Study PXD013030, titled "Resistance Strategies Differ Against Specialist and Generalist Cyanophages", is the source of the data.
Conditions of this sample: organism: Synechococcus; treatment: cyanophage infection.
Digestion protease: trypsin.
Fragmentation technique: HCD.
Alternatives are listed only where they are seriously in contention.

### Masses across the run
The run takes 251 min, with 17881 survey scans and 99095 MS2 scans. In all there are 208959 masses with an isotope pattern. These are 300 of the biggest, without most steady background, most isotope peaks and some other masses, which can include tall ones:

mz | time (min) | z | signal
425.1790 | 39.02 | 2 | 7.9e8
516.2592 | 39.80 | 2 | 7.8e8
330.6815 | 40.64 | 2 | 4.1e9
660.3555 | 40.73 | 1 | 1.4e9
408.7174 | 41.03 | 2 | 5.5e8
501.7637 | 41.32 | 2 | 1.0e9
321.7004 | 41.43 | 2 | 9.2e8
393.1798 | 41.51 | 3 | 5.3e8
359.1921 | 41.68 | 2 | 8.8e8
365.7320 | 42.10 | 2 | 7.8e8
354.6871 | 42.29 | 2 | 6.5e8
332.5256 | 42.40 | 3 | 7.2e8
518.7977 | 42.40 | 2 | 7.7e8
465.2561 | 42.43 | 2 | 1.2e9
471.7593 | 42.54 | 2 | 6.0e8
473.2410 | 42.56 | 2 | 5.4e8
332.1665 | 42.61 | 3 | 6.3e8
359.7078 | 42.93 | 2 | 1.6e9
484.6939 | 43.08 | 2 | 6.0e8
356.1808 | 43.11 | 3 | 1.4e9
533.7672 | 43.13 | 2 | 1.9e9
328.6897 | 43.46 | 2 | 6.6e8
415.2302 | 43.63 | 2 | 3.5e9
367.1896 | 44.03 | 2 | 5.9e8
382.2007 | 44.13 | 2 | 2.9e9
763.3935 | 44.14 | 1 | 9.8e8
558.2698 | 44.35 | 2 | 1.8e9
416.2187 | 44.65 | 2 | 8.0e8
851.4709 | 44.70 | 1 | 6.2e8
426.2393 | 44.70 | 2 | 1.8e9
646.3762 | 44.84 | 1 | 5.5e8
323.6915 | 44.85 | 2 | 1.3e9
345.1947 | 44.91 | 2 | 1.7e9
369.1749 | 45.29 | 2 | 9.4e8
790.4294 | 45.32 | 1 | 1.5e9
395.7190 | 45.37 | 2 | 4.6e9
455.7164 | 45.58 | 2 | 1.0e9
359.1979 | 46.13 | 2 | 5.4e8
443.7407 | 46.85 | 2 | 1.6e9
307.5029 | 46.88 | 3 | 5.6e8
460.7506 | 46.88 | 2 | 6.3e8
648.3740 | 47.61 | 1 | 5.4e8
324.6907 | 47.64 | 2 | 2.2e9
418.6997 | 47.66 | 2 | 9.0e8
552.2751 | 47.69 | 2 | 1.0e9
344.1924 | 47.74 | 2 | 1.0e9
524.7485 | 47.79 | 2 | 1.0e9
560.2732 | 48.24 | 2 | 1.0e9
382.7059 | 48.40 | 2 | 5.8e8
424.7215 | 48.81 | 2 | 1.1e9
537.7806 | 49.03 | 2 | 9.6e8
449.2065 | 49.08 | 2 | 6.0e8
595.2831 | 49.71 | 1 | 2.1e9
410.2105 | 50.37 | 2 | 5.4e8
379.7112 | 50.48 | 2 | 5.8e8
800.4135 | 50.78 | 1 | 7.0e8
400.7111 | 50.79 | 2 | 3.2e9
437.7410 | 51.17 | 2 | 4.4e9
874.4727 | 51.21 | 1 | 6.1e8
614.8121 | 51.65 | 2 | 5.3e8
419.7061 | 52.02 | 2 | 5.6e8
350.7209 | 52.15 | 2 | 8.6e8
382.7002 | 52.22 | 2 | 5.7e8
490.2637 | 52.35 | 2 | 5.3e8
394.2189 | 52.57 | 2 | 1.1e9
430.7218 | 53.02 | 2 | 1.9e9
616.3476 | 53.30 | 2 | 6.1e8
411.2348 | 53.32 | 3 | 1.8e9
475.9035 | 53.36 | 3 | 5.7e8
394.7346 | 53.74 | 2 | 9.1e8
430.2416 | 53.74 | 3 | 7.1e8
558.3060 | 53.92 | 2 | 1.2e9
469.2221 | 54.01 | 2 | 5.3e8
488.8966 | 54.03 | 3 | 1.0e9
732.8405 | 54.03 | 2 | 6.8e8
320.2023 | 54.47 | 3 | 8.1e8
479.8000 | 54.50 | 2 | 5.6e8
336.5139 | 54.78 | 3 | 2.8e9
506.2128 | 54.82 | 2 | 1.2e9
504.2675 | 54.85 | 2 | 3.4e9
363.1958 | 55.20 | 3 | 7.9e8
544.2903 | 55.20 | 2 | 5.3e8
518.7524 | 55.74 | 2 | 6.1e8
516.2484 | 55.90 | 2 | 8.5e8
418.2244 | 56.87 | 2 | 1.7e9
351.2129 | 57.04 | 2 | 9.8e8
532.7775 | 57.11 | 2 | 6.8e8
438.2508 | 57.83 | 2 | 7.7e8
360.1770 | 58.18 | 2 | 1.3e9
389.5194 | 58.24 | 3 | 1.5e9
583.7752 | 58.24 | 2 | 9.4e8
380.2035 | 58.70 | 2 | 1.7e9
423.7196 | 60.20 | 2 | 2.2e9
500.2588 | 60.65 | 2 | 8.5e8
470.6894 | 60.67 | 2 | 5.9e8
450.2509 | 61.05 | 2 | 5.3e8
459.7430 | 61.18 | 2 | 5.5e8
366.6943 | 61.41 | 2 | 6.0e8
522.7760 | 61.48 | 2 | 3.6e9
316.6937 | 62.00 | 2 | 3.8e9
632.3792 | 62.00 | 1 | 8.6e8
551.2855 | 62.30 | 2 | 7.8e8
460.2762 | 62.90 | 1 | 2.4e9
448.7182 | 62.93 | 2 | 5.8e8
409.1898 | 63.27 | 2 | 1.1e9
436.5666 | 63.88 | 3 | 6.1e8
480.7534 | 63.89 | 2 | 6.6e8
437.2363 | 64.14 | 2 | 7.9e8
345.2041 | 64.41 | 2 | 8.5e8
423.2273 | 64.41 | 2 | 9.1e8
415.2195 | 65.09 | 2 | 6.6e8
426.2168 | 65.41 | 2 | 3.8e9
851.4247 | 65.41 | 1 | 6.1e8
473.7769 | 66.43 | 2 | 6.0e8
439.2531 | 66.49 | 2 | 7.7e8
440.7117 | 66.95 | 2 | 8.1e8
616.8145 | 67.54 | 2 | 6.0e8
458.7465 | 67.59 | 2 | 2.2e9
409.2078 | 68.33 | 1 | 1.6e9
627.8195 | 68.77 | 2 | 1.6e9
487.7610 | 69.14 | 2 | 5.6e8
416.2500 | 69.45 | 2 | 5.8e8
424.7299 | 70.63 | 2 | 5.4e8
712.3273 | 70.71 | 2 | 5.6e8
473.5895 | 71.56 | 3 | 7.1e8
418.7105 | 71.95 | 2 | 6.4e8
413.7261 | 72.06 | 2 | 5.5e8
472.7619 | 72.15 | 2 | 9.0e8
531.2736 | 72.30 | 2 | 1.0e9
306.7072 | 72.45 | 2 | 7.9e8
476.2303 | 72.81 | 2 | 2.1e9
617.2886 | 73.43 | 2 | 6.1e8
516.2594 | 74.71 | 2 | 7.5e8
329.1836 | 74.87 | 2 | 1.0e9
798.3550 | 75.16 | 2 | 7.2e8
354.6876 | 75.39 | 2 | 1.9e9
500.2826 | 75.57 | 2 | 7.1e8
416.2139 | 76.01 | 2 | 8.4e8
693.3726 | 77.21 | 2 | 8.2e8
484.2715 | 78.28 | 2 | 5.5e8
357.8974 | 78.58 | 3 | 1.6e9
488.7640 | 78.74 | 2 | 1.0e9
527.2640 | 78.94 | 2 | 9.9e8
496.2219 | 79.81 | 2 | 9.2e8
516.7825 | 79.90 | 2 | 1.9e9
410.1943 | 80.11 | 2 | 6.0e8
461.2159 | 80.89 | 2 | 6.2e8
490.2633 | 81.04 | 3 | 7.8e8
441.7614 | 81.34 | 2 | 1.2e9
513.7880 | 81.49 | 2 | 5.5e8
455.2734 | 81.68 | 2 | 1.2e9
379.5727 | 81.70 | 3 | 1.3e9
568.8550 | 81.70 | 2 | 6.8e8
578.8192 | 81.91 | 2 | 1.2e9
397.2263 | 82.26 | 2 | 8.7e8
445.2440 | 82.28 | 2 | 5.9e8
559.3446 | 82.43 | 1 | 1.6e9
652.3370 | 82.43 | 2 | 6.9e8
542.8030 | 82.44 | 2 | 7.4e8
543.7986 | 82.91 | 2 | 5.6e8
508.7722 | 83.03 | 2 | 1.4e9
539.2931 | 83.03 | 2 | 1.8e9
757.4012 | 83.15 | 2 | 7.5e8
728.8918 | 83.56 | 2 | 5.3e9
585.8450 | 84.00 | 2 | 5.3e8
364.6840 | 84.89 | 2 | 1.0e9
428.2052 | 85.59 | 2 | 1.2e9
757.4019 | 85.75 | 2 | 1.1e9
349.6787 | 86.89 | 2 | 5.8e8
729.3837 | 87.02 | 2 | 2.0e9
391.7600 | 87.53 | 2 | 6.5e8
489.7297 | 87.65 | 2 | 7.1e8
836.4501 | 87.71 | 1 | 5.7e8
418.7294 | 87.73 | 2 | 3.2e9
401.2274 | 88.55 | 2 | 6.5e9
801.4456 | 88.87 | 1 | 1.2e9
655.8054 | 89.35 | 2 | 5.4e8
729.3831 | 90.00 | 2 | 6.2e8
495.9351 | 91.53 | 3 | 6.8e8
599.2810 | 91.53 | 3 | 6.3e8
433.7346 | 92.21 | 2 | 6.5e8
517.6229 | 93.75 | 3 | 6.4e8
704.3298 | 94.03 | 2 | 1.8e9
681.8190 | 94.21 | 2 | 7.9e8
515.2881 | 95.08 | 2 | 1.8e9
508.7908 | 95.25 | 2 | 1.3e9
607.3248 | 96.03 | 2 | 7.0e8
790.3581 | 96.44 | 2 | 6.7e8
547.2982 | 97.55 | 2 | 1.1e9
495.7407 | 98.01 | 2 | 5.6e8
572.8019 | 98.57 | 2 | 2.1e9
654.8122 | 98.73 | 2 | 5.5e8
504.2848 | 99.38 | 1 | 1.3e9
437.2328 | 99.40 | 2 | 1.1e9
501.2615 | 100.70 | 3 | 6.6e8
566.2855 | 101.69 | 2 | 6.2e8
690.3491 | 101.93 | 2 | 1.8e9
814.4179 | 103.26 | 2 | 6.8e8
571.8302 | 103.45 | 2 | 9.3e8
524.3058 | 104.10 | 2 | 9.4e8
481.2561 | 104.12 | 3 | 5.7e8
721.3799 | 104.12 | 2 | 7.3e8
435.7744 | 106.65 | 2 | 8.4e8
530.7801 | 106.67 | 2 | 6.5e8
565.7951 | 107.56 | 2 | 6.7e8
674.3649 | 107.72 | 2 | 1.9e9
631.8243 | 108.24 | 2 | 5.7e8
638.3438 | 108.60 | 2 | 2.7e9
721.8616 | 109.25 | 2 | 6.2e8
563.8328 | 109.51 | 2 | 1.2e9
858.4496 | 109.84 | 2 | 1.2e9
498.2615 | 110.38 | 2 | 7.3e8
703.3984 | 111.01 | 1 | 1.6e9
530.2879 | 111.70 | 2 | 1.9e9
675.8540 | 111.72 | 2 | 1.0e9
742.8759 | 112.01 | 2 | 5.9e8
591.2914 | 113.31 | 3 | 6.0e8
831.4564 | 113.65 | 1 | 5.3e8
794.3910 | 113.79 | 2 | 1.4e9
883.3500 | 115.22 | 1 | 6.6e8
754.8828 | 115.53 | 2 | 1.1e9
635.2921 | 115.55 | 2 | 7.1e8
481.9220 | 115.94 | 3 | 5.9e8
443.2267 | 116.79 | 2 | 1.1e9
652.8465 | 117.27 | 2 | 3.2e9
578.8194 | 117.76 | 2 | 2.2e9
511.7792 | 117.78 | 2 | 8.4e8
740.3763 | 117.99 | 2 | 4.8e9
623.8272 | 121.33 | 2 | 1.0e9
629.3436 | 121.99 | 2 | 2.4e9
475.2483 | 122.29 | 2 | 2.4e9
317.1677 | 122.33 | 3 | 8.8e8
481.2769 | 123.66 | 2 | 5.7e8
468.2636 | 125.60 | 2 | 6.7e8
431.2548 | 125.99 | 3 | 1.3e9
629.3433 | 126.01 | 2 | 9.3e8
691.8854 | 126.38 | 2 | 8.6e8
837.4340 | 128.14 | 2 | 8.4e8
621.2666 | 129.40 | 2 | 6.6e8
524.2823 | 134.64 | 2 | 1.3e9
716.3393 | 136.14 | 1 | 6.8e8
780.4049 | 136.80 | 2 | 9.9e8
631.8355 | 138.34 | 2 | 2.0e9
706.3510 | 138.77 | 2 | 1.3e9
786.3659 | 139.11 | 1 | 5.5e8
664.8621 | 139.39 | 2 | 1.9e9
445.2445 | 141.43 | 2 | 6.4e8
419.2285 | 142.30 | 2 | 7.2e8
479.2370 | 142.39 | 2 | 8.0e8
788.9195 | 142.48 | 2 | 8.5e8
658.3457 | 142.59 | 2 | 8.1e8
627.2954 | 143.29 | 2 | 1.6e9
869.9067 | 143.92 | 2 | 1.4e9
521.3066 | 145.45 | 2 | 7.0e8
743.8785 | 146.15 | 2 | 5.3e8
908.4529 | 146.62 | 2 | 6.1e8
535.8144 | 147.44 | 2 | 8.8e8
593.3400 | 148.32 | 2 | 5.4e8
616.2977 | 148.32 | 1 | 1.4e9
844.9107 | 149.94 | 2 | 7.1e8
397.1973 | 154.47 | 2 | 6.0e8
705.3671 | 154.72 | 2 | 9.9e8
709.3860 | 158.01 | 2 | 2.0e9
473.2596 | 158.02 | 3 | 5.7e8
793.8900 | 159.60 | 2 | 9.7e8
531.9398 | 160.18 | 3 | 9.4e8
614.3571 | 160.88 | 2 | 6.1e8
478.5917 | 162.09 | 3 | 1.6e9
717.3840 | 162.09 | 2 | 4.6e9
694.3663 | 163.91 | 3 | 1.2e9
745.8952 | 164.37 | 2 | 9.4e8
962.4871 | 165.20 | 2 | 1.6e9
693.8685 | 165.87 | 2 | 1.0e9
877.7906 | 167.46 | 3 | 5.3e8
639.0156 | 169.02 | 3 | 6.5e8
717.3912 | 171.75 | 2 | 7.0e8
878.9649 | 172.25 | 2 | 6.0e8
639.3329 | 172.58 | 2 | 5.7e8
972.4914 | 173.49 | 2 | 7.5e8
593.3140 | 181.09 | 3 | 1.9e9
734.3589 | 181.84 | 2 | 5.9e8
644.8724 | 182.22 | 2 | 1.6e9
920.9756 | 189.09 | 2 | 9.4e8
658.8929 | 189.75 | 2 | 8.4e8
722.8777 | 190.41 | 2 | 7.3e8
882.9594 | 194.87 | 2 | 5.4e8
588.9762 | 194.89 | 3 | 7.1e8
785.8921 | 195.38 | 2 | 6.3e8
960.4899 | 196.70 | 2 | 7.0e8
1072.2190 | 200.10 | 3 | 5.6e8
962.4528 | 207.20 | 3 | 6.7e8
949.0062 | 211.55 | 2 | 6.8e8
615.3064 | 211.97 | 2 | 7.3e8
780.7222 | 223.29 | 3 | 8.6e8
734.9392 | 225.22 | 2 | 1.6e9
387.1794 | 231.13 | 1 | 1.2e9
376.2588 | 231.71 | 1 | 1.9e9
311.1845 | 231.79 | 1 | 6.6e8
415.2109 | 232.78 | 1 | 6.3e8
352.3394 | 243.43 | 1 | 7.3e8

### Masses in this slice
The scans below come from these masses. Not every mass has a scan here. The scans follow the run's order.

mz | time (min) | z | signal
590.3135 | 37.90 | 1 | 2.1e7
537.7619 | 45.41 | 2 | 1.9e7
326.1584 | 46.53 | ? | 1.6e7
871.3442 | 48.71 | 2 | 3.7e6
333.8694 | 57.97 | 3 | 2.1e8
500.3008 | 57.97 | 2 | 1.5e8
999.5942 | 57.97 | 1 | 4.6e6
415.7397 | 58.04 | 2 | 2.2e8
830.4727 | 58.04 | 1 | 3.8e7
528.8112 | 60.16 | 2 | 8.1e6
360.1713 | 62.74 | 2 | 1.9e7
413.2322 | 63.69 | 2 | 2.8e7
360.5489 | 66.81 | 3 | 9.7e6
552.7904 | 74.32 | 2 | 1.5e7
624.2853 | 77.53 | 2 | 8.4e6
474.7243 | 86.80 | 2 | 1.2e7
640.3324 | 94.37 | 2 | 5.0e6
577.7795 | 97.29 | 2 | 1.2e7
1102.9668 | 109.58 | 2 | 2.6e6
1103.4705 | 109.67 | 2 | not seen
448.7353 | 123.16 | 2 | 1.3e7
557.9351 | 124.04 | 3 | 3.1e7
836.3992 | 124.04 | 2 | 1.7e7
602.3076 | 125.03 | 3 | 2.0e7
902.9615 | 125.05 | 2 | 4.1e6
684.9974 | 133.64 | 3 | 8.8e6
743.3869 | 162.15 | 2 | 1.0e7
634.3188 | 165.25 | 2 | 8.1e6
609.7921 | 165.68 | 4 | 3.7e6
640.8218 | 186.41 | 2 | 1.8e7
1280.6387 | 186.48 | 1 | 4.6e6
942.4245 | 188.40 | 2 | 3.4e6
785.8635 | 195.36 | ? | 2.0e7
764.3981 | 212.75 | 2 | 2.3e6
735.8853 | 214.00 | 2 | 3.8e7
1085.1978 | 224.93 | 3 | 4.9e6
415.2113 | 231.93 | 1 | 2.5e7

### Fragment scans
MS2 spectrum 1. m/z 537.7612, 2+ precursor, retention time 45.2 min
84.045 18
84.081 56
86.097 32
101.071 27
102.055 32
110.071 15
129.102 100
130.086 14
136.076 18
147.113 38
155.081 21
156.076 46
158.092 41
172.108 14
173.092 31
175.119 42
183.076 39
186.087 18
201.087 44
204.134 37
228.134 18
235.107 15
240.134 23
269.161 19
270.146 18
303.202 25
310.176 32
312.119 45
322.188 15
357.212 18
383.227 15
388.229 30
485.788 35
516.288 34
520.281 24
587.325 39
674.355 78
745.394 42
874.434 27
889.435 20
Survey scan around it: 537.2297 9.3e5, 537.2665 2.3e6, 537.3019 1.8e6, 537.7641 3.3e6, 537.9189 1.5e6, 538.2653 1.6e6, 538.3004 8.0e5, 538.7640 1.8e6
Sequence: EAEASAQAAAR 99%
Identified fragments: 84.045 is Imm-E-H2O | 101.071 is Imm-Q | 102.055 is a1+ | 158.092 is y1-NH3+ | 173.092 is a2+ | 175.119 is y1+ | 183.076 is b2-H2O+ | 201.087 is b2+ | 312.119 is b3-H2O+ | 388.229 is y4+ | 516.288 is y5+ | 587.325 is y6+ | 674.355 is y7+ | 745.394 is y8+ | 874.434 is y9+

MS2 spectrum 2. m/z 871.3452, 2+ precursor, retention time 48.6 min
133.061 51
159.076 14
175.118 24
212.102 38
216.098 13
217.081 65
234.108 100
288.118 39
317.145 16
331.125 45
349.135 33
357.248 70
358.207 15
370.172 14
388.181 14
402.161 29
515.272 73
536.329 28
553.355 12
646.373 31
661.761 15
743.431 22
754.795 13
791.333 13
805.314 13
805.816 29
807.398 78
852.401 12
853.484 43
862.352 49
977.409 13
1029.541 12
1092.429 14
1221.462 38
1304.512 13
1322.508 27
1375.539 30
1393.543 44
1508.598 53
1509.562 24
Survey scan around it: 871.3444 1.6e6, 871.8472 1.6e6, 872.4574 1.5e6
Sequence: ASASAC[+57.0215]DKADDETADTN 99%
Identified fragments: 133.061 is y1+ | 159.076 is b2+ | 212.102 is b3-H2O+ | 216.098 is y2-H2O+ | 217.081 is y2-NH3+ | 234.108 is y2+ | 288.118 is internal TAD | 317.145 is b4+ | 331.125 is y3-H2O+ | 349.135 is y3+ | 370.172 is b5-H2O+ | 388.181 is b5+ | 402.161 is y4-H2O+ | 661.761 is b13++ | 754.795 is b15++ | 791.333 is b8+ | 805.314 is b16++ | 977.409 is b10+ | 1092.429 is b11+ | 1221.462 is b12+ | 1304.512 is b13-H2O+ | 1322.508 is b13+ | 1375.539 is b14-H2O+ | 1393.543 is b14+

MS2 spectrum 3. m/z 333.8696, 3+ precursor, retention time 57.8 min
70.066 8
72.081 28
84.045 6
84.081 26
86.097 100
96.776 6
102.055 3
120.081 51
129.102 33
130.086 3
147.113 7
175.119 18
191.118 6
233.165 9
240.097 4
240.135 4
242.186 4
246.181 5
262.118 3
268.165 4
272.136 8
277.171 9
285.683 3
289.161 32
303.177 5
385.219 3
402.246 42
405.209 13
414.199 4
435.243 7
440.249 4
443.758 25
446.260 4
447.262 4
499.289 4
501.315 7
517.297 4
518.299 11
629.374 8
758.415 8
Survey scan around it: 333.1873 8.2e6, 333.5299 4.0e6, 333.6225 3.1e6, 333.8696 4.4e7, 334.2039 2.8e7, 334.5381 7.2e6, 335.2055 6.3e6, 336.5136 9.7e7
Sequence: IKEQVLNR 99%
Identified fragments: 72.081 is Imm-V | 84.045 is Imm-E-H2O | 84.081 is Imm-K-NH3 | 86.097 is Imm-L/I | 102.055 is Imm-E | 175.119 is y1+ | 242.186 is b2+ | 272.136 is y2-NH3+ | 289.161 is y2+ | 385.219 is y3-NH3+ | 402.246 is y3+ | 435.243 is y7-NH3++ | 443.758 is y7++ | 499.289 is b4+ | 501.315 is y4+ | 629.374 is y5+ | 758.415 is y6+

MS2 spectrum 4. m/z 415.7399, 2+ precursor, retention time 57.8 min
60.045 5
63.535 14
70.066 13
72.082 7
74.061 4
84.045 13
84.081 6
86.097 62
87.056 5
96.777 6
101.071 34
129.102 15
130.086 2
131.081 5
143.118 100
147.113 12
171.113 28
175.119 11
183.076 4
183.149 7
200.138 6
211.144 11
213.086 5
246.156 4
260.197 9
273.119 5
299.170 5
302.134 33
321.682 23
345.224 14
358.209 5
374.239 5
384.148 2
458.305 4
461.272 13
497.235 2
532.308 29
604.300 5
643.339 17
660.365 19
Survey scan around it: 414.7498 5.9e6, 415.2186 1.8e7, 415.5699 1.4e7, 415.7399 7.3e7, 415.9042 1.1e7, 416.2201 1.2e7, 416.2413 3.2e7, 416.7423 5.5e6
Sequence: GLQASNIK 99%
Identified fragments: 60.045 is Imm-S | 84.045 is Imm-Q-NH3 | 84.081 is Imm-K-NH3 | 86.097 is Imm-L/I | 87.056 is Imm-N | 101.071 is Imm-Q | 129.102 is y1-H2O+ | 130.086 is y1-NH3+ | 143.118 is a2+ | 147.113 is y1+ | 171.113 is b2+ | 260.197 is y2+ | 273.119 is internal ASN | 299.170 is b3+ | 321.682 is y6-H2O++ | 374.239 is y3+ | 461.272 is y4+ | 532.308 is y5+ | 643.339 is y6-NH3+ | 660.365 is y6+

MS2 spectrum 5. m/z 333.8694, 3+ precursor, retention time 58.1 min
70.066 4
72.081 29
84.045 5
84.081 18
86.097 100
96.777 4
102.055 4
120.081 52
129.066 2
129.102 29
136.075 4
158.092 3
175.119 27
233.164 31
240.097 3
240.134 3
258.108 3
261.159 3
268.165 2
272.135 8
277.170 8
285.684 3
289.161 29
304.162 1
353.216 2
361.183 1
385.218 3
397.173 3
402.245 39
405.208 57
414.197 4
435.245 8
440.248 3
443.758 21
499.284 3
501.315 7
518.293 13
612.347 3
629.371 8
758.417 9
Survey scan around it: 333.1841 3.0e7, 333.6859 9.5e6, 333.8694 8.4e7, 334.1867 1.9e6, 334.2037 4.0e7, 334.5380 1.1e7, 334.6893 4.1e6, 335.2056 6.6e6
Same precursor as scan 3 and at about the same time. Shared peaks include scan 3's b4+, y1+, y2+, y3+, y4+, y5+, y6+ and y7++.
Sequence: IKEQVLNR 99%
Identified fragments: 72.081 is Imm-V | 84.045 is Imm-E-H2O | 84.081 is Imm-K-NH3 | 86.097 is Imm-L/I | 102.055 is Imm-E | 158.092 is y1-NH3+ | 175.119 is y1+ | 240.097 is internal EQ-H2O | 258.108 is internal EQ | 272.135 is y2-NH3+ | 289.161 is y2+ | 353.216 is b3-H2O+ | 385.218 is y3-NH3+ | 402.245 is y3+ | 435.245 is y7-NH3++ | 443.758 is y7++ | 499.284 is b4+ | 501.315 is y4+ | 612.347 is y5-NH3+ | 629.371 is y5+ | 758.417 is y6+

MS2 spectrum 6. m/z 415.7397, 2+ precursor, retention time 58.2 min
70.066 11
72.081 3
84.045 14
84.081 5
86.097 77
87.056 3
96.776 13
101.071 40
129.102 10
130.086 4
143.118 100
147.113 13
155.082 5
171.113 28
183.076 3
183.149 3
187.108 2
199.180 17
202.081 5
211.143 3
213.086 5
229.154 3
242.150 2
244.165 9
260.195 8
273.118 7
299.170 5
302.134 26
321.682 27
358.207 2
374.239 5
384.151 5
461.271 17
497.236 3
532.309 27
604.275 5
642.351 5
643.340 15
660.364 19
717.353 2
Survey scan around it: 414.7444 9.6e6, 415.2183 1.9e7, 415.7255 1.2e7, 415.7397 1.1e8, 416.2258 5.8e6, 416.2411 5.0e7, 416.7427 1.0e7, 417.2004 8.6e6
The same precursor as scan 4 and at about the same time. Recurring here: scan 4's b2+, b3+, y1+, y2+, y3+, y4+, y5+ and y6+.
Sequence: GLQASNIK 99%
Identified fragments: 84.045 is Imm-Q-NH3 | 84.081 is Imm-K-NH3 | 86.097 is Imm-L/I | 87.056 is Imm-N | 101.071 is Imm-Q | 129.102 is y1-H2O+ | 130.086 is y1-NH3+ | 143.118 is a2+ | 147.113 is y1+ | 171.113 is b2+ | 202.081 is internal SN | 242.150 is internal LQ | 260.195 is y2+ | 273.118 is internal ASN | 299.170 is b3+ | 321.682 is y6-H2O++ | 374.239 is y3+ | 461.271 is y4+ | 532.309 is y5+ | 642.351 is y6-H2O+ | 643.340 is y6-NH3+ | 660.364 is y6+

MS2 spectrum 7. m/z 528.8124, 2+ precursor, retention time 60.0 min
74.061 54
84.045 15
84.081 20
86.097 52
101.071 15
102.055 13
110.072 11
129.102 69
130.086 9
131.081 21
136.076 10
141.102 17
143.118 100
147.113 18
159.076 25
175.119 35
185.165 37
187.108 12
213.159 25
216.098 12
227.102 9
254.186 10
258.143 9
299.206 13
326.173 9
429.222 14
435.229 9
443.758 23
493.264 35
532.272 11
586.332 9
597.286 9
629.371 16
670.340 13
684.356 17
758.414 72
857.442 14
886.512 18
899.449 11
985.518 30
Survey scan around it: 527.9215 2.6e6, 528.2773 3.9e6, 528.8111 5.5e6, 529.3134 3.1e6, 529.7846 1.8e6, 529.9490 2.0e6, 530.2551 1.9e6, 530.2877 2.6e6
Relative to scan 3, this peptide measures about 57.02 Da heavier. Shared peaks include that scan's y1+, y5+, y6+ and y7++. Shifted by that mass: scan 3's b2+ to 299.206.
Sequence: [+57.0215]-IKEQVLNR 75% or none of these 25%
Identified fragments: 84.045 is Imm-E-H2O | 84.081 is Imm-K-NH3 | 86.097 is Imm-L/I | 101.071 is Imm-Q | 102.055 is Imm-E | 143.118 is a1+ | 175.119 is y1+ | 299.206 is b2+ | 443.758 is y7++ | 629.371 is y5+ | 758.414 is y6+ | 886.512 is y7+

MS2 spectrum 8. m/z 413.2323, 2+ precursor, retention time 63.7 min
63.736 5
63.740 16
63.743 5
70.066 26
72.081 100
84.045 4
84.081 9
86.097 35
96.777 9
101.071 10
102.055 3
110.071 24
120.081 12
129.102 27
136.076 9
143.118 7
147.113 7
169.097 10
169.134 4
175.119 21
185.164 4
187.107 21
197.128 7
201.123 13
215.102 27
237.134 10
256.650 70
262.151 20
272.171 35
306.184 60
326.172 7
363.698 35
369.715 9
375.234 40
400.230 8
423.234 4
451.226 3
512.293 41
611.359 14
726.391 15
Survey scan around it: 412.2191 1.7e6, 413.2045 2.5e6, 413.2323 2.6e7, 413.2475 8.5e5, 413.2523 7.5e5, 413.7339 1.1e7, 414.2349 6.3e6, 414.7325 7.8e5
Sequence: VDVHISR 99%
Identified fragments: 72.081 is Imm-V | 86.097 is Imm-L/I | 110.071 is Imm-H | 175.119 is y1+ | 187.107 is a2+ | 201.123 is internal IS | 215.102 is b2+ | 237.134 is internal VH | 256.650 is y4++ | 262.151 is y2+ | 306.184 is y5++ | 363.698 is y6++ | 375.234 is y3+ | 423.234 is a4+ | 451.226 is b4+ | 512.293 is y4+ | 611.359 is y5+ | 726.391 is y6+

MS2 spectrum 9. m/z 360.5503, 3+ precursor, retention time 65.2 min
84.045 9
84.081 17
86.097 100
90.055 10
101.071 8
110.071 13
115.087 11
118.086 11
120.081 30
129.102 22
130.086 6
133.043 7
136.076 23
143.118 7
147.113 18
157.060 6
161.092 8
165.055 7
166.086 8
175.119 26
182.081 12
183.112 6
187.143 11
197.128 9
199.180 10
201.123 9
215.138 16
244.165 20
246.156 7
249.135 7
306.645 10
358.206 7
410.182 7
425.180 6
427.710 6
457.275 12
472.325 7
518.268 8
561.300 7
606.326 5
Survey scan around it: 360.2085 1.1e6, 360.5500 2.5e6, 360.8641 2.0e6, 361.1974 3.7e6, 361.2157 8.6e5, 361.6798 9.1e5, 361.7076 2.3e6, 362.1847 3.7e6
Sequence: KHFPLVNPK 99%
Identified fragments: 84.081 is Imm-K-NH3 | 86.097 is Imm-L/I | 110.071 is Imm-H | 120.081 is Imm-F | 129.102 is y1-H2O+ | 130.086 is y1-NH3+ | 147.113 is y1+ | 244.165 is y2+ | 249.135 is b2-NH3+ | 358.206 is y3+ | 457.275 is y4+

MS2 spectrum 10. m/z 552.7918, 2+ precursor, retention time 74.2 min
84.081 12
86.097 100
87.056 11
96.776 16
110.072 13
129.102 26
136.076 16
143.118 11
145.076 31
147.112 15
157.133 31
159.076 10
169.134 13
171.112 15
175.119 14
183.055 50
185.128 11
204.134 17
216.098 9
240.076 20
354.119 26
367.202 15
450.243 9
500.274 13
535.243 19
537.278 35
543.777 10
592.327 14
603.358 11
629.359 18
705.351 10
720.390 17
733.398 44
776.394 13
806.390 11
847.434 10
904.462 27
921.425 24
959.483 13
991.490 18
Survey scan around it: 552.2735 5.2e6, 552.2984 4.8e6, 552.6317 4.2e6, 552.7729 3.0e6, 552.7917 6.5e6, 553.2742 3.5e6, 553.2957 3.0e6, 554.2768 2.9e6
Sequence: IGSAM[+15.9949]GPTGLGK 99%
Identified fragments: 84.081 is Imm-K-NH3 | 86.097 is Imm-L/I | 129.102 is y1-H2O+ | 143.118 is a2+ | 147.112 is y1+ | 171.112 is b2+ | 204.134 is y2+ | 216.098 is internal GSA | 543.777 is precursor-H2O++ | 629.359 is y7+ | 776.394 is y8+ | 847.434 is y9+ | 991.490 is y11+

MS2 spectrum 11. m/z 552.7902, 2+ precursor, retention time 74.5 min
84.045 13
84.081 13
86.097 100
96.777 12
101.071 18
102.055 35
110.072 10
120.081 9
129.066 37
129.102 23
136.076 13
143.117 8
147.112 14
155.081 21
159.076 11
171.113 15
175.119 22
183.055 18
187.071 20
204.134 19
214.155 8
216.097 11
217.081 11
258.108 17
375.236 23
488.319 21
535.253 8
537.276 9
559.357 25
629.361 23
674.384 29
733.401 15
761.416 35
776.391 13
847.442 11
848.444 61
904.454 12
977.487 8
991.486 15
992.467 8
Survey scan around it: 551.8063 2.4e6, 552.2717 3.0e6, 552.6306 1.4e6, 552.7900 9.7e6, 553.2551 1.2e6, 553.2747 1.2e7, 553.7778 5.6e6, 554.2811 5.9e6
Same precursor as scan 10 and at about the same time. Shared peaks include scan 10's b2+, y1+, y2+, y7+, y8+, y9+ and y11+.
Sequence: IGSAM[+15.9949]GPTGLGK 99%
Identified fragments: 84.081 is Imm-K-NH3 | 86.097 is Imm-L/I | 129.102 is y1-H2O+ | 143.117 is a2+ | 147.112 is y1+ | 171.113 is b2+ | 204.134 is y2+ | 216.097 is internal GSA | 629.361 is y7+ | 776.391 is y8+ | 847.442 is y9+ | 991.486 is y11+

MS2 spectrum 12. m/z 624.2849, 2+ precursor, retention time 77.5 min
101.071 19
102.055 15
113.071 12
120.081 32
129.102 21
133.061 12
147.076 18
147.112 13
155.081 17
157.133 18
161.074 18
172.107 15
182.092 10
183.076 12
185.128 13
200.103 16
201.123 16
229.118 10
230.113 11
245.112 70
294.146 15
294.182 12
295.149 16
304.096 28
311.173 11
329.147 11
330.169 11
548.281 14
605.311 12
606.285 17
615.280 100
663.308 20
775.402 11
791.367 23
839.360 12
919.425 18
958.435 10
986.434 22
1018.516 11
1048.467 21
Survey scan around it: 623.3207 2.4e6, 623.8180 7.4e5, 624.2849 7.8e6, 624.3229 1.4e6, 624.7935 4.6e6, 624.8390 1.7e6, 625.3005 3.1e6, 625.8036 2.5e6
Sequence: QAEQQDRFPE 99%
Identified fragments: 101.071 is a1+ | 102.055 is Imm-E | 120.081 is Imm-F | 172.107 is a2+ | 182.092 is b2-H2O+ | 183.076 is b2-NH3+ | 200.103 is b2+ | 245.112 is y2+ | 329.147 is b3+ | 548.281 is y4+ | 615.280 is precursor-H2O++ | 663.308 is y5+ | 791.367 is y6+ | 839.360 is b7-NH3+ | 919.425 is y7+ | 986.434 is b8-NH3+ | 1048.467 is y8+

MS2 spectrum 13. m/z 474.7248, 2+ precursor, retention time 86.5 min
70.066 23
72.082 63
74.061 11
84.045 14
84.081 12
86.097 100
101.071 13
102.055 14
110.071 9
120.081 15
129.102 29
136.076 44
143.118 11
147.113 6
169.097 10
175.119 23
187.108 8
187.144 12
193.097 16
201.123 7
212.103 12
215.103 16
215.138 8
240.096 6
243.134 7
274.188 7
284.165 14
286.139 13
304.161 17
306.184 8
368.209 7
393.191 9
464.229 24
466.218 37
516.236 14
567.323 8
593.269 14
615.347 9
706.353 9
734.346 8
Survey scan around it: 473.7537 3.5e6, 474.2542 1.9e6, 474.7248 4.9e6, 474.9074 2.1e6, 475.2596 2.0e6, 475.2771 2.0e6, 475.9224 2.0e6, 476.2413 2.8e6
Sequence: VDAFPDER 98%
Identified fragments: 70.066 is Imm-P | 72.082 is Imm-V | 84.045 is Imm-E-H2O | 102.055 is Imm-E | 120.081 is Imm-F | 175.119 is y1+ | 187.108 is a2+ | 215.103 is b2+ | 286.139 is b3+ | 304.161 is y2+ | 516.236 is y4+ | 734.346 is y6+

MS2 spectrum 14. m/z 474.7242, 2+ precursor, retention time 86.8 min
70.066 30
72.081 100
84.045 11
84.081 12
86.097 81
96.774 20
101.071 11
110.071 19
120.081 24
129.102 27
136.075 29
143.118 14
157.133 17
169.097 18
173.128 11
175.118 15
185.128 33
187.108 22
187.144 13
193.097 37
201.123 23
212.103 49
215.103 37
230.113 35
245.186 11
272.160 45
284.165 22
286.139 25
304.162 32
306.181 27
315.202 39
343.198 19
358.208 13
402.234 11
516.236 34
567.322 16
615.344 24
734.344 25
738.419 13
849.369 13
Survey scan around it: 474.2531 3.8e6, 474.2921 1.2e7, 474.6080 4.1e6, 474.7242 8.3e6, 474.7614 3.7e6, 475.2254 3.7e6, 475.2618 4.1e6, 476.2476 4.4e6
Same precursor as scan 13 and at about the same time. The peaks in common include that scan's b2+, b3+, y1+, y2+, y4+ and y6+.
Sequence: VDAFPDER 99%
Identified fragments: 70.066 is Imm-P | 72.081 is Imm-V | 84.045 is Imm-E-H2O | 120.081 is Imm-F | 175.118 is y1+ | 187.108 is a2+ | 215.103 is b2+ | 286.139 is b3+ | 304.162 is y2+ | 516.236 is y4+ | 734.344 is y6+ | 849.369 is y7+

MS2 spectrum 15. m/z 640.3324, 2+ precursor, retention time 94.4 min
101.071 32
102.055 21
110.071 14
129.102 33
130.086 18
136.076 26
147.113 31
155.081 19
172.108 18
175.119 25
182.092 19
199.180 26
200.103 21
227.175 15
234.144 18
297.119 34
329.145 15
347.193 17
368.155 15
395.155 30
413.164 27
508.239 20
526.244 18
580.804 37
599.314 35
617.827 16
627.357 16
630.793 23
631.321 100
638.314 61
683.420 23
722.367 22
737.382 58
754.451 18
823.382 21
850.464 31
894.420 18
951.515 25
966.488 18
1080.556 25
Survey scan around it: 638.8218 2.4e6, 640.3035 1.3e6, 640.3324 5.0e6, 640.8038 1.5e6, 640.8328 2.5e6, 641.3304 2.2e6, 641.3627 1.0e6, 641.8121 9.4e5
Sequence: QAETLVYQAEK 99%
Identified fragments: 101.071 is a1+ | 102.055 is Imm-E | 129.102 is y1-H2O+ | 130.086 is y1-NH3+ | 136.076 is Imm-Y | 147.113 is y1+ | 172.108 is a2+ | 182.092 is b2-H2O+ | 200.103 is b2+ | 329.145 is b3+ | 347.193 is y3+ | 413.164 is b4-NH3+ | 631.321 is precursor-H2O++ | 638.314 is y5+ | 737.382 is y6+ | 850.464 is y7+ | 951.515 is y8+ | 1080.556 is y9+

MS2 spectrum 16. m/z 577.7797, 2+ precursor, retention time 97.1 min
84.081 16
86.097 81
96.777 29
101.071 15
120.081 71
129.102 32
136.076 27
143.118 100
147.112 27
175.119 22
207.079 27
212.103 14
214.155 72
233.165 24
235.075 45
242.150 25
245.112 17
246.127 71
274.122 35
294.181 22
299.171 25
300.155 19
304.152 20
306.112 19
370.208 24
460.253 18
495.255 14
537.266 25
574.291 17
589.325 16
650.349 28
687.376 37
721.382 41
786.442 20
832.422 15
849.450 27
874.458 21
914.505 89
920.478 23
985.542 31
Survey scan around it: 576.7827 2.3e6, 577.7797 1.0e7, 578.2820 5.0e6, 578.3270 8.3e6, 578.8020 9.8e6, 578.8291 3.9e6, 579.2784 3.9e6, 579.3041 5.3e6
Sequence: M[+15.9949]SAQALNEFK 99%
Identified fragments: 84.081 is Imm-K-NH3 | 86.097 is Imm-L/I | 101.071 is Imm-Q | 120.081 is Imm-F | 129.102 is y1-H2O+ | 147.112 is y1+ | 207.079 is a2+ | 235.075 is b2+ | 294.181 is y2+ | 299.171 is internal ALN | 306.112 is b3+ | 495.255 is y9-H2O++ | 537.266 is y4+ | 650.349 is y5+ | 721.382 is y6+ | 832.422 is y7-NH3+ | 849.450 is y7+ | 920.478 is y8+

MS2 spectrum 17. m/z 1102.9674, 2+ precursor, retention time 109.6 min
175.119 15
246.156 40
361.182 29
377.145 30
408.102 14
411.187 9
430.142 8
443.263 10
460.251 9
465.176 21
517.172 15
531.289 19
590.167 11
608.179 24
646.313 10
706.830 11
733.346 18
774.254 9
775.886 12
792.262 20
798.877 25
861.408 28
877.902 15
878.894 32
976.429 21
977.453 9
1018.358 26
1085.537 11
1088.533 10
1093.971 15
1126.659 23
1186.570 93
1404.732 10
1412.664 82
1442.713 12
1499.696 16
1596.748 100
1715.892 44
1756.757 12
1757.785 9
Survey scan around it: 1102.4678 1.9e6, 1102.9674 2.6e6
Sequence: AESC[+57.0215]C[+57.0215]PSPEPLDQSDAVDAR as its M+1 isotope 99%
Identified fragments: 175.119 is y1+ | 246.156 is y2+ | 361.182 is y3+ | 408.102 is internal SC[+57.0215]C[+57.0215] | 411.187 is internal PSPE | 430.142 is b4-H2O+ | 460.251 is y4+ | 531.289 is y5+ | 590.167 is b5-H2O+ | 608.179 is b5+ | 646.313 is y6+ | 706.830 is y13++ | 733.346 is y7+ | 774.254 is b7-H2O+ | 792.262 is b7+ | 798.877 is y15++ | 861.408 is y8+ | 878.894 is y16++ | 976.429 is y9+ | 1018.358 is b9+ | 1186.570 is y11+ | 1412.664 is y13+ | 1499.696 is y14+ | 1596.748 is y15+

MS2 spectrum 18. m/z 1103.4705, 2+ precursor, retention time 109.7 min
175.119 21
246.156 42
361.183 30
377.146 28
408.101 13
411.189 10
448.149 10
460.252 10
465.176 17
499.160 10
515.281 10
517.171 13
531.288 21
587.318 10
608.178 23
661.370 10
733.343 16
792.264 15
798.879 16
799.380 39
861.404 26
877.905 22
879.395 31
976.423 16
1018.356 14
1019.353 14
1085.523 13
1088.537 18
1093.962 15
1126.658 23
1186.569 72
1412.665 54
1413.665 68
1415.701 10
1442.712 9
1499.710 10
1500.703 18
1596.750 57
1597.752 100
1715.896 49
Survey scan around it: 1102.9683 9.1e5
Sequence: AESC[+57.0215]C[+57.0215]PSPEPLDQSDAVDAR as its M+2 isotope 99%
Identified fragments: 175.119 is y1+ | 246.156 is y2+ | 361.183 is y3+ | 408.101 is internal SC[+57.0215]C[+57.0215] | 411.189 is internal PSPE | 448.149 is b4+ | 460.252 is y4+ | 531.288 is y5+ | 608.178 is b5+ | 733.343 is y7+ | 792.264 is b7+ | 798.879 is y15++ | 799.380 is y15++ M+1 | 861.404 is y8+ | 976.423 is y9+ | 1018.356 is b9+ | 1019.353 is b9+ M+1 | 1186.569 is y11+ | 1412.665 is y13+ | 1413.665 is y13+ M+1 | 1596.750 is y15+ | 1597.752 is y15+ M+1

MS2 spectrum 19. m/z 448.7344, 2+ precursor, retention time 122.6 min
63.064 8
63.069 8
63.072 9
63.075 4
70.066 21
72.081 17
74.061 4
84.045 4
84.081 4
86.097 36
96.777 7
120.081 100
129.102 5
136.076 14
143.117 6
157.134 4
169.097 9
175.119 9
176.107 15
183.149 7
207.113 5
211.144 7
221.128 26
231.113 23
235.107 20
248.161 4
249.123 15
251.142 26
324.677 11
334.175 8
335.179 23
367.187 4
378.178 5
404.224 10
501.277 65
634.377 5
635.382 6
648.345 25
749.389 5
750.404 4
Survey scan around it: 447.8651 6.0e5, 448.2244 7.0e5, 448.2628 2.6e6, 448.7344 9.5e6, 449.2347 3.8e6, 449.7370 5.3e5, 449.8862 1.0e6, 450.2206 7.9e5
Sequence: FTFPTAGR 99%
Identified fragments: 70.066 is Imm-P | 74.061 is Imm-T | 120.081 is Imm-F | 175.119 is y1+ | 221.128 is a2+ | 231.113 is b2-H2O+ | 249.123 is b2+ | 251.142 is y5++ | 324.677 is y6++ | 378.178 is b3-H2O+ | 404.224 is y4+ | 501.277 is y5+ | 648.345 is y6+ | 749.389 is y7+

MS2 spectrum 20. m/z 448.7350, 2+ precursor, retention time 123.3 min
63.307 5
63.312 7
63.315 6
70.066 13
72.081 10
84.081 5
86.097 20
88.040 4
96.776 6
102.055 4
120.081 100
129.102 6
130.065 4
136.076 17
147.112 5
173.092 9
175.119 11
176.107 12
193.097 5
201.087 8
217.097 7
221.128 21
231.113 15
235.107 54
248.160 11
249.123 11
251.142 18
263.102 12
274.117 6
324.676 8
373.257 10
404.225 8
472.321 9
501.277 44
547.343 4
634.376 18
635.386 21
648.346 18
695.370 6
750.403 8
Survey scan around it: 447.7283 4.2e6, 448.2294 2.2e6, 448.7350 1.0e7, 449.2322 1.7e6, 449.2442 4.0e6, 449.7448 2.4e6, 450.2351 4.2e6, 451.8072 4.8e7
The same precursor as scan 19. Shared peaks include scan 19's b2+, y1+, y4+, y5+, y5++, y6+ and y6++.
Sequence: FTFPTAGR 95%
Identified fragments: 70.066 is Imm-P | 120.081 is Imm-F | 173.092 is internal TA | 175.119 is y1+ | 221.128 is a2+ | 231.113 is b2-H2O+ | 249.123 is b2+ | 251.142 is y5++ | 324.676 is y6++ | 404.225 is y4+ | 501.277 is y5+ | 648.346 is y6+

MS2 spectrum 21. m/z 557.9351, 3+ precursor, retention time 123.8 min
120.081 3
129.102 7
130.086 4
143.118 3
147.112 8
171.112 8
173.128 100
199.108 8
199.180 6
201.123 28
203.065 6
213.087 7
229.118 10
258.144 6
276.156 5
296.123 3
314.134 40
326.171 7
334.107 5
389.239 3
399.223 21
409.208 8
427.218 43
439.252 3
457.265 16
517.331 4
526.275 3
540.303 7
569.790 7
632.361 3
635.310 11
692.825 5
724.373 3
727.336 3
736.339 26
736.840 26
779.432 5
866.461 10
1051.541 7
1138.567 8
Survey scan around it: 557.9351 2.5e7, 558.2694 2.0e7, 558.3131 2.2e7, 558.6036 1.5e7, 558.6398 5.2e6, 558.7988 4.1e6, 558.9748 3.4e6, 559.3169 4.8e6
Sequence: SLSDMSGQSFDKIEK 99%
Identified fragments: 120.081 is Imm-F | 129.102 is y1-H2O+ | 130.086 is y1-NH3+ | 147.112 is y1+ | 173.128 is a2+ | 201.123 is b2+ | 203.065 is internal SD | 258.144 is y2-H2O+ | 276.156 is y2+ | 334.107 is internal SDM | 389.239 is y3+ | 517.331 is y4+ | 526.275 is y9++ | 569.790 is y10++ | 632.361 is y5+ | 635.310 is y11++ | 692.825 is y12++ | 727.336 is y13-H2O++ | 736.339 is y13++ | 736.840 is y13++ M+1 | 779.432 is y6+ | 866.461 is y7+ | 1051.541 is y9+ | 1138.567 is y10+

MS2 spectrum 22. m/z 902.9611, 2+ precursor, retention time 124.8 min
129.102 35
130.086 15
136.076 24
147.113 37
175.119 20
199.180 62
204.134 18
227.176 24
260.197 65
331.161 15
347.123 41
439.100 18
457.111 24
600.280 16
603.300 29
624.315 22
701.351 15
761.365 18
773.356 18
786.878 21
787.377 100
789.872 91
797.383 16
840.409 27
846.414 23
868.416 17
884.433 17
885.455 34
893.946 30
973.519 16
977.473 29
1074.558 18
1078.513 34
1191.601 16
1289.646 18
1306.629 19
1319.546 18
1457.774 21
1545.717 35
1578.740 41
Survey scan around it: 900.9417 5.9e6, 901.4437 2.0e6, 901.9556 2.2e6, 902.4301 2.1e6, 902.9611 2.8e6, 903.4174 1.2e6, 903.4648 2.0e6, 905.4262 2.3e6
Sequence: LIGGSADLTHSNYTDIK 99%
Identified fragments: 129.102 is y1-H2O+ | 130.086 is y1-NH3+ | 136.076 is Imm-Y | 147.113 is y1+ | 199.180 is a2+ | 227.176 is b2+ | 260.197 is y2+ | 761.365 is y14++ | 773.356 is b15++ | 789.872 is y15++ | 840.409 is y7+ | 846.414 is y16++ | 893.946 is precursor-H2O++ | 977.473 is y8+ | 1078.513 is y9+ | 1191.601 is y10+ | 1306.629 is y11+ | 1545.717 is b15+ | 1578.740 is y15+

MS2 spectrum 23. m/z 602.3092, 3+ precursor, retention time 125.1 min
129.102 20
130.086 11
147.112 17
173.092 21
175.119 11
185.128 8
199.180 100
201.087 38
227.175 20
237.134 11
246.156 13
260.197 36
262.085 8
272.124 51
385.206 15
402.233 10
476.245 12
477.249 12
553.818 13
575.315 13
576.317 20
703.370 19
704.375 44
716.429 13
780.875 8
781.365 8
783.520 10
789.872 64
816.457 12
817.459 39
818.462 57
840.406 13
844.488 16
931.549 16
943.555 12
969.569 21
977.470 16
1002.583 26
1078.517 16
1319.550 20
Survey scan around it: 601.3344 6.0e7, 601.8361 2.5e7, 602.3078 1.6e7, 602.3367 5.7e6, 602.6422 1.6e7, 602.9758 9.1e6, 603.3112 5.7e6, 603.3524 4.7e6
Same neutral mass as scan 22, at another charge and at about the same time. Recurring here: scan 22's b2+, y1+, y2+, y7+, y8+, y9+ and y15++.
Sequence: LIGGSADLTHSNYTDIK 90%
Identified fragments: 129.102 is y1-H2O+ | 130.086 is y1-NH3+ | 147.112 is y1+ | 199.180 is a2+ | 227.175 is b2+ | 260.197 is y2+ | 781.365 is y15-NH3++ | 789.872 is y15++ | 840.406 is y7+ | 977.470 is y8+ | 1078.517 is y9+

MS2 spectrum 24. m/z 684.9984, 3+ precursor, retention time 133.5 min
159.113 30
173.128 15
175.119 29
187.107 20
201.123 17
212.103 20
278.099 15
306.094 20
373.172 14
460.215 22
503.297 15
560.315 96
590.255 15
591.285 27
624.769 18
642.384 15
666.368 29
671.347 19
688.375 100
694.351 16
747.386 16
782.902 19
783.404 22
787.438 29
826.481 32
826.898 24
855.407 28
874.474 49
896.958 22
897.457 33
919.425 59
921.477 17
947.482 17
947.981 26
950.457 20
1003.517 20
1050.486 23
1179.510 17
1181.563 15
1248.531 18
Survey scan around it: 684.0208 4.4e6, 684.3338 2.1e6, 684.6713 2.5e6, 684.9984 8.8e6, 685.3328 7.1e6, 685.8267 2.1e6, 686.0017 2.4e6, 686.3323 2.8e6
Sequence: ASRFPSASDMESVQGSIQR 90%
Identified fragments: 159.113 is internal SV-CO | 173.128 is internal SI-CO | 175.119 is y1+ | 187.107 is internal SV | 201.123 is internal SI | 460.215 is b9++ | 503.297 is y4+ | 560.315 is y5+ | 590.255 is b11++ | 624.769 is b12-H2O++ | 671.347 is y6-NH3+ | 688.375 is y6+ | 787.438 is y7+ | 874.474 is y8+ | 919.425 is b9+ | 1003.517 is y9+ | 1179.510 is b11+ | 1248.531 is b12-H2O+

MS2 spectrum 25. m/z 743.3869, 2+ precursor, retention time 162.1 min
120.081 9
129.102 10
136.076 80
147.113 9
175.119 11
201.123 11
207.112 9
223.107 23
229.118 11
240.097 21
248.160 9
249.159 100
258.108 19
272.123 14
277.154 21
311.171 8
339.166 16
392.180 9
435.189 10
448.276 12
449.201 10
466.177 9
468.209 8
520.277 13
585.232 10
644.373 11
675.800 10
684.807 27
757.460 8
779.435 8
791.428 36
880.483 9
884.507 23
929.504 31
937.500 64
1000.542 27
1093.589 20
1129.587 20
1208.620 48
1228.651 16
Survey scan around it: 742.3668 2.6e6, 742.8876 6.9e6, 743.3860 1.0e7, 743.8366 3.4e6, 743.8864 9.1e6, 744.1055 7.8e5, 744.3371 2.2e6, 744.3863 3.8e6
Sequence: EQVEAGDIADLVAR 90%
Identified fragments: 175.119 is y1+ | 240.097 is b2-H2O+ | 258.108 is b2+ | 339.166 is b3-H2O+ | 468.209 is b4-H2O+ | 644.373 is y6+ | 757.460 is y7+ | 929.504 is y9+ | 1000.542 is y10+ | 1129.587 is y11+ | 1228.651 is y12+
Apparently also in the isolation window: YIDGVGTMSLSITK (2+), giving 147.113 is y1+ | 248.160 is y2+ | 277.154 is b2+ | 392.180 is b3+ | 448.276 is y4+ | 449.201 is b4+ | 779.435 is y7+ | 880.483 is y8+ | 937.500 is y9+ | 1093.589 is y11+ | 1208.620 is y12+

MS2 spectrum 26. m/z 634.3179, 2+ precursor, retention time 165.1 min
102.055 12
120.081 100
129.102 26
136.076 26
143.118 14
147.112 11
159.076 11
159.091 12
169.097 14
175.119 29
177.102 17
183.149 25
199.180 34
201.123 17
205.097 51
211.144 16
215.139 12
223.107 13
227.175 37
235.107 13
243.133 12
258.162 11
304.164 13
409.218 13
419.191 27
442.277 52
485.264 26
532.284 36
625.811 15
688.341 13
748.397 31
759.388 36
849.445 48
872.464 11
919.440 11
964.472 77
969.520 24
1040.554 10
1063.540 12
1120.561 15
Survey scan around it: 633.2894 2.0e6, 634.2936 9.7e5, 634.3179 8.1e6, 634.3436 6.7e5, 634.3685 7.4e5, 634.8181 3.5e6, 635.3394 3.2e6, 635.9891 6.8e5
Sequence: FGVDTLPEFSR 99%
Identified fragments: 102.055 is Imm-E | 120.081 is Imm-F | 175.119 is y1+ | 177.102 is a2+ | 183.149 is internal LP-CO | 205.097 is b2+ | 211.144 is internal LP | 215.139 is internal TL | 235.107 is internal FS | 304.164 is b3+ | 409.218 is y3+ | 419.191 is b4+ | 625.811 is precursor-NH3++ | 748.397 is y6+ | 849.445 is y7+ | 964.472 is y8+ | 1063.540 is y9+ | 1120.561 is y10+

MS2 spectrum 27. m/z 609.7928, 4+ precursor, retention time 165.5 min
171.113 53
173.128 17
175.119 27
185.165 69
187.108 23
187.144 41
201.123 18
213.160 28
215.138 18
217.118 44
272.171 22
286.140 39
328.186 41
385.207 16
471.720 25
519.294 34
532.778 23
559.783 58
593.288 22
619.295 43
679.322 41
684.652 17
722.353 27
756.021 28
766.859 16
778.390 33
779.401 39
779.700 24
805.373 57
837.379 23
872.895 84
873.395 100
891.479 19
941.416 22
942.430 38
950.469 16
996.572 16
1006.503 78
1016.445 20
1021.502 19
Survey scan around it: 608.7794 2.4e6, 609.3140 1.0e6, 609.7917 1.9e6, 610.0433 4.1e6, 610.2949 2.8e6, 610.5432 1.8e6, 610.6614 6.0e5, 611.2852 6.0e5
Sequence: VADVVAHPDFAESGVHWSWGNR 99%
Identified fragments: 171.113 is b2+ | 175.119 is y1+ | 286.140 is b3+ | 385.207 is b4+ | 471.720 is y7++ | 593.288 is y10++ | 619.295 is y5+ | 684.652 is y18+++ | 756.021 is y20+++ | 766.859 is y13++ | 779.700 is y21+++ | 805.373 is y6+ | 872.895 is y15++ | 873.395 is y15++ M+1 | 941.416 is y16++ | 942.430 is y7+

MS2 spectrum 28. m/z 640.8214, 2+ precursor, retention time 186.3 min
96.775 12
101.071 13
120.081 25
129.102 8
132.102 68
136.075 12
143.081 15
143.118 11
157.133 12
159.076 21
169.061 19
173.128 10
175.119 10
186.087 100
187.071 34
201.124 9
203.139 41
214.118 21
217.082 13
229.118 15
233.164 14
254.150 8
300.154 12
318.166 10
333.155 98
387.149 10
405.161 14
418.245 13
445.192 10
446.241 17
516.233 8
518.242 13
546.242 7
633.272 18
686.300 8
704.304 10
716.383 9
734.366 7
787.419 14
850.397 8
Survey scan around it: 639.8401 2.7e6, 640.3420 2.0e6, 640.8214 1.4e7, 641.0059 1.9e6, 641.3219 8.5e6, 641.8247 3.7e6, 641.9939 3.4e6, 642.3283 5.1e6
Sequence: GQFISTSEIDAL 99%
Identified fragments: 101.071 is Imm-Q | 120.081 is Imm-F | 132.102 is y1+ | 159.076 is internal DA-CO | 169.061 is b2-NH3+ | 173.128 is internal IS-CO | 186.087 is b2+ | 187.071 is internal DA | 201.124 is internal IS | 203.139 is y2+ | 217.082 is internal SE | 229.118 is internal ID | 300.154 is y3-H2O+ | 318.166 is y3+ | 333.155 is b3+ | 405.161 is internal STSE | 418.245 is a4+ | 445.192 is internal SEID | 446.241 is b4+ | 850.397 is b8+

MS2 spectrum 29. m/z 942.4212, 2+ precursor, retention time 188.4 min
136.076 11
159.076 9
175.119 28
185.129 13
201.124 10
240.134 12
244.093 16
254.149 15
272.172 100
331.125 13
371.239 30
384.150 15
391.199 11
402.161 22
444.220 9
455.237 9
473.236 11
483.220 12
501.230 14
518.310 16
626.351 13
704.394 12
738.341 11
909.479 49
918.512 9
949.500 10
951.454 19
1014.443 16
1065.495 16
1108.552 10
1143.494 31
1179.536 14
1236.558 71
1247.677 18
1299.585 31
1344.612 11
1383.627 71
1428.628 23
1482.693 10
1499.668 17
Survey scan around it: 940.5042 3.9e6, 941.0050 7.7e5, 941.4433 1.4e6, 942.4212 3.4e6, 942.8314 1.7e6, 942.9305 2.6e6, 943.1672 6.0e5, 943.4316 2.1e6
Sequence: ASAGDVFGNNSC[+57.0215]WFVPR 90%
Identified fragments: 159.076 is b2+ | 175.119 is y1+ | 244.093 is internal AGD | 272.172 is y2+ | 331.125 is internal SAGD | 371.239 is y3+ | 384.150 is b5-H2O+ | 402.161 is b5+ | 473.236 is a6+ | 483.220 is b6-H2O+ | 501.230 is b6+ | 518.310 is y4+ | 704.394 is y5+ | 951.454 is y7+ | 1065.495 is y8+ | 1179.536 is y9+ | 1236.558 is y10+ | 1383.627 is y11+ | 1482.693 is y12+

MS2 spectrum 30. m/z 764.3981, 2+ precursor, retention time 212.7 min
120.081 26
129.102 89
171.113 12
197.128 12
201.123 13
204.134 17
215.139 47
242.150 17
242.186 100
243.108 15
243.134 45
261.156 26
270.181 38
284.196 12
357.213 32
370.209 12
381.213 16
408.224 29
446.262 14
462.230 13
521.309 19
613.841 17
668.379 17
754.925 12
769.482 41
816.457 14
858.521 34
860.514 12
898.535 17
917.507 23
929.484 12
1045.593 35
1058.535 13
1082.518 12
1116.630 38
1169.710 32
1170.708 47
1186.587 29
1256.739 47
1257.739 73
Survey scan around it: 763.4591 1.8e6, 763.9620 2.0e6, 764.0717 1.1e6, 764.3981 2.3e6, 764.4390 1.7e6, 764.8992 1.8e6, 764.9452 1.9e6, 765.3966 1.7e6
Sequence: unidentified

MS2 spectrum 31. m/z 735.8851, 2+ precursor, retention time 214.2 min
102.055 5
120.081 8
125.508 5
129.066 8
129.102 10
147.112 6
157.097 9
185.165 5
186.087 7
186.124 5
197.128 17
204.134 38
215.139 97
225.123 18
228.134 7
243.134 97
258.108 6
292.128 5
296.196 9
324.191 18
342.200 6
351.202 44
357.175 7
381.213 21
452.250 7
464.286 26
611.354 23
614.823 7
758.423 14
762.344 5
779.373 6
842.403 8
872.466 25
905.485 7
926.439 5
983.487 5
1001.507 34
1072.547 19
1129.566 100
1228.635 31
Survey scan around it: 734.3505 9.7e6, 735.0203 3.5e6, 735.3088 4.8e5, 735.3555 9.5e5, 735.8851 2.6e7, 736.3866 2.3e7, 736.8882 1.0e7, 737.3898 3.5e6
Sequence: ELVGAENFFLFGK 99%
Identified fragments: 102.055 is a1+ | 120.081 is Imm-F | 129.066 is internal GA | 129.102 is y1-H2O+ | 147.112 is y1+ | 157.097 is internal VG | 186.124 is y2-H2O+ | 204.134 is y2+ | 215.139 is a2+ | 225.123 is b2-H2O+ | 228.134 is internal VGA | 243.134 is b2+ | 258.108 is internal GAE | 324.191 is b3-H2O+ | 342.200 is b3+ | 351.202 is y3+ | 357.175 is internal VGAE | 381.213 is b4-H2O+ | 452.250 is b5-H2O+ | 464.286 is y4+ | 611.354 is y5+ | 614.823 is y11++ | 758.423 is y6+ | 842.403 is b8-H2O+ | 872.466 is y7+ | 1001.507 is y8+ | 1072.547 is y9+ | 1129.566 is y10+ | 1228.635 is y11+

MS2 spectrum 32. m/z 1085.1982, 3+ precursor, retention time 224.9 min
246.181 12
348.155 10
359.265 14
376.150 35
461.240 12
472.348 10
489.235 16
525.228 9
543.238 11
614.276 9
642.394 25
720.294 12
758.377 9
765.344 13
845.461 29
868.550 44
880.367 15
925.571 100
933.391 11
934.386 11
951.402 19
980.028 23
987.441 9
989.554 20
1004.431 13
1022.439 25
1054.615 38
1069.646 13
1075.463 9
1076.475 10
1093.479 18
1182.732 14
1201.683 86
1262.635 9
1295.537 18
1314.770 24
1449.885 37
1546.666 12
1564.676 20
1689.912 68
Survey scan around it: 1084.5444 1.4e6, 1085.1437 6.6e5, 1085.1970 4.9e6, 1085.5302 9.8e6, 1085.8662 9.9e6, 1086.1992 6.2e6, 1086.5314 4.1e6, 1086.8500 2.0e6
Sequence: SAYNDSLEAAASDPTAPDYIFEGPGELLLVK 90%
Identified fragments: 246.181 is y2+ | 359.265 is y3+ | 376.150 is internal PDY | 472.348 is y4+ | 489.235 is internal PDYI | 765.344 is internal PDYIFE | 845.461 is y15++ | 868.550 is y8+ | 880.367 is b8+ | 925.571 is y9+ | 933.391 is b9-H2O+ | 934.386 is b9-NH3+ | 951.402 is b9+ | 980.028 is y18++ | 1004.431 is b10-H2O+ | 1022.439 is b10+ | 1054.615 is y10+ | 1075.463 is b11-H2O+ | 1076.475 is b11-H2O+ M+1 | 1093.479 is b11+ | 1201.683 is y11+ | 1295.537 is b13+ | 1314.770 is y12+ | 1546.666 is b16-H2O+ | 1564.676 is b16+ | 1689.912 is y15+

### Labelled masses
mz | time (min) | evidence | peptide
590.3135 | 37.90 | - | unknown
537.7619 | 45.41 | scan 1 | EAEASAQAAAR
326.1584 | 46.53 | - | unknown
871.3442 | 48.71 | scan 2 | ASASAC[+57.0215]DKADDETADTN
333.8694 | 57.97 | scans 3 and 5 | IKEQVLNR
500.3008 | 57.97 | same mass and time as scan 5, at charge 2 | IKEQVLNR
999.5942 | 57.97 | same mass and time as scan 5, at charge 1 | IKEQVLNR
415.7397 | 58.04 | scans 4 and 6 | GLQASNIK
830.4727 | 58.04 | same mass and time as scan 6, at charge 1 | GLQASNIK
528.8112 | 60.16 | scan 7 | [+57.0215]-IKEQVLNR (uncertain)
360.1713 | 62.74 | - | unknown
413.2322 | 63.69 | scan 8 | VDVHISR
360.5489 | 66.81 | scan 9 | KHFPLVNPK
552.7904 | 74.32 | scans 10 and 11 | IGSAM[+15.9949]GPTGLGK
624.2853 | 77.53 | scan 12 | QAEQQDRFPE
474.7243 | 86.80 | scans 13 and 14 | VDAFPDER
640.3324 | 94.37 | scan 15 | QAETLVYQAEK
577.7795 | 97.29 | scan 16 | M[+15.9949]SAQALNEFK
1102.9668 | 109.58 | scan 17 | AESC[+57.0215]C[+57.0215]PSPEPLDQSDAVDAR as its M+1 isotope
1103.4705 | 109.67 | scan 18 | AESC[+57.0215]C[+57.0215]PSPEPLDQSDAVDAR as its M+2 isotope
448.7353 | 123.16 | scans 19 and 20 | FTFPTAGR
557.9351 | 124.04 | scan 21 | SLSDMSGQSFDKIEK
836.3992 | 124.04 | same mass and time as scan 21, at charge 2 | SLSDMSGQSFDKIEK
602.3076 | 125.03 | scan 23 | LIGGSADLTHSNYTDIK
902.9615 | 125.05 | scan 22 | LIGGSADLTHSNYTDIK
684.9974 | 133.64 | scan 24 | ASRFPSASDMESVQGSIQR
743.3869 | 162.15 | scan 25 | EQVEAGDIADLVAR
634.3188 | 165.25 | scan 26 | FGVDTLPEFSR
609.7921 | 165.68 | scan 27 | VADVVAHPDFAESGVHWSWGNR
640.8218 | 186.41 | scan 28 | GQFISTSEIDAL
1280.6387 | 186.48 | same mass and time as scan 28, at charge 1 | GQFISTSEIDAL
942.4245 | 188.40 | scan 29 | ASAGDVFGNNSC[+57.0215]WFVPR
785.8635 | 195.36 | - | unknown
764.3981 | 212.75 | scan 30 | unknown
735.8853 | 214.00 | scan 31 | ELVGAENFFLFGK
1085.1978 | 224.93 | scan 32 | SAYNDSLEAAASDPTAPDYIFEGPGELLLVK
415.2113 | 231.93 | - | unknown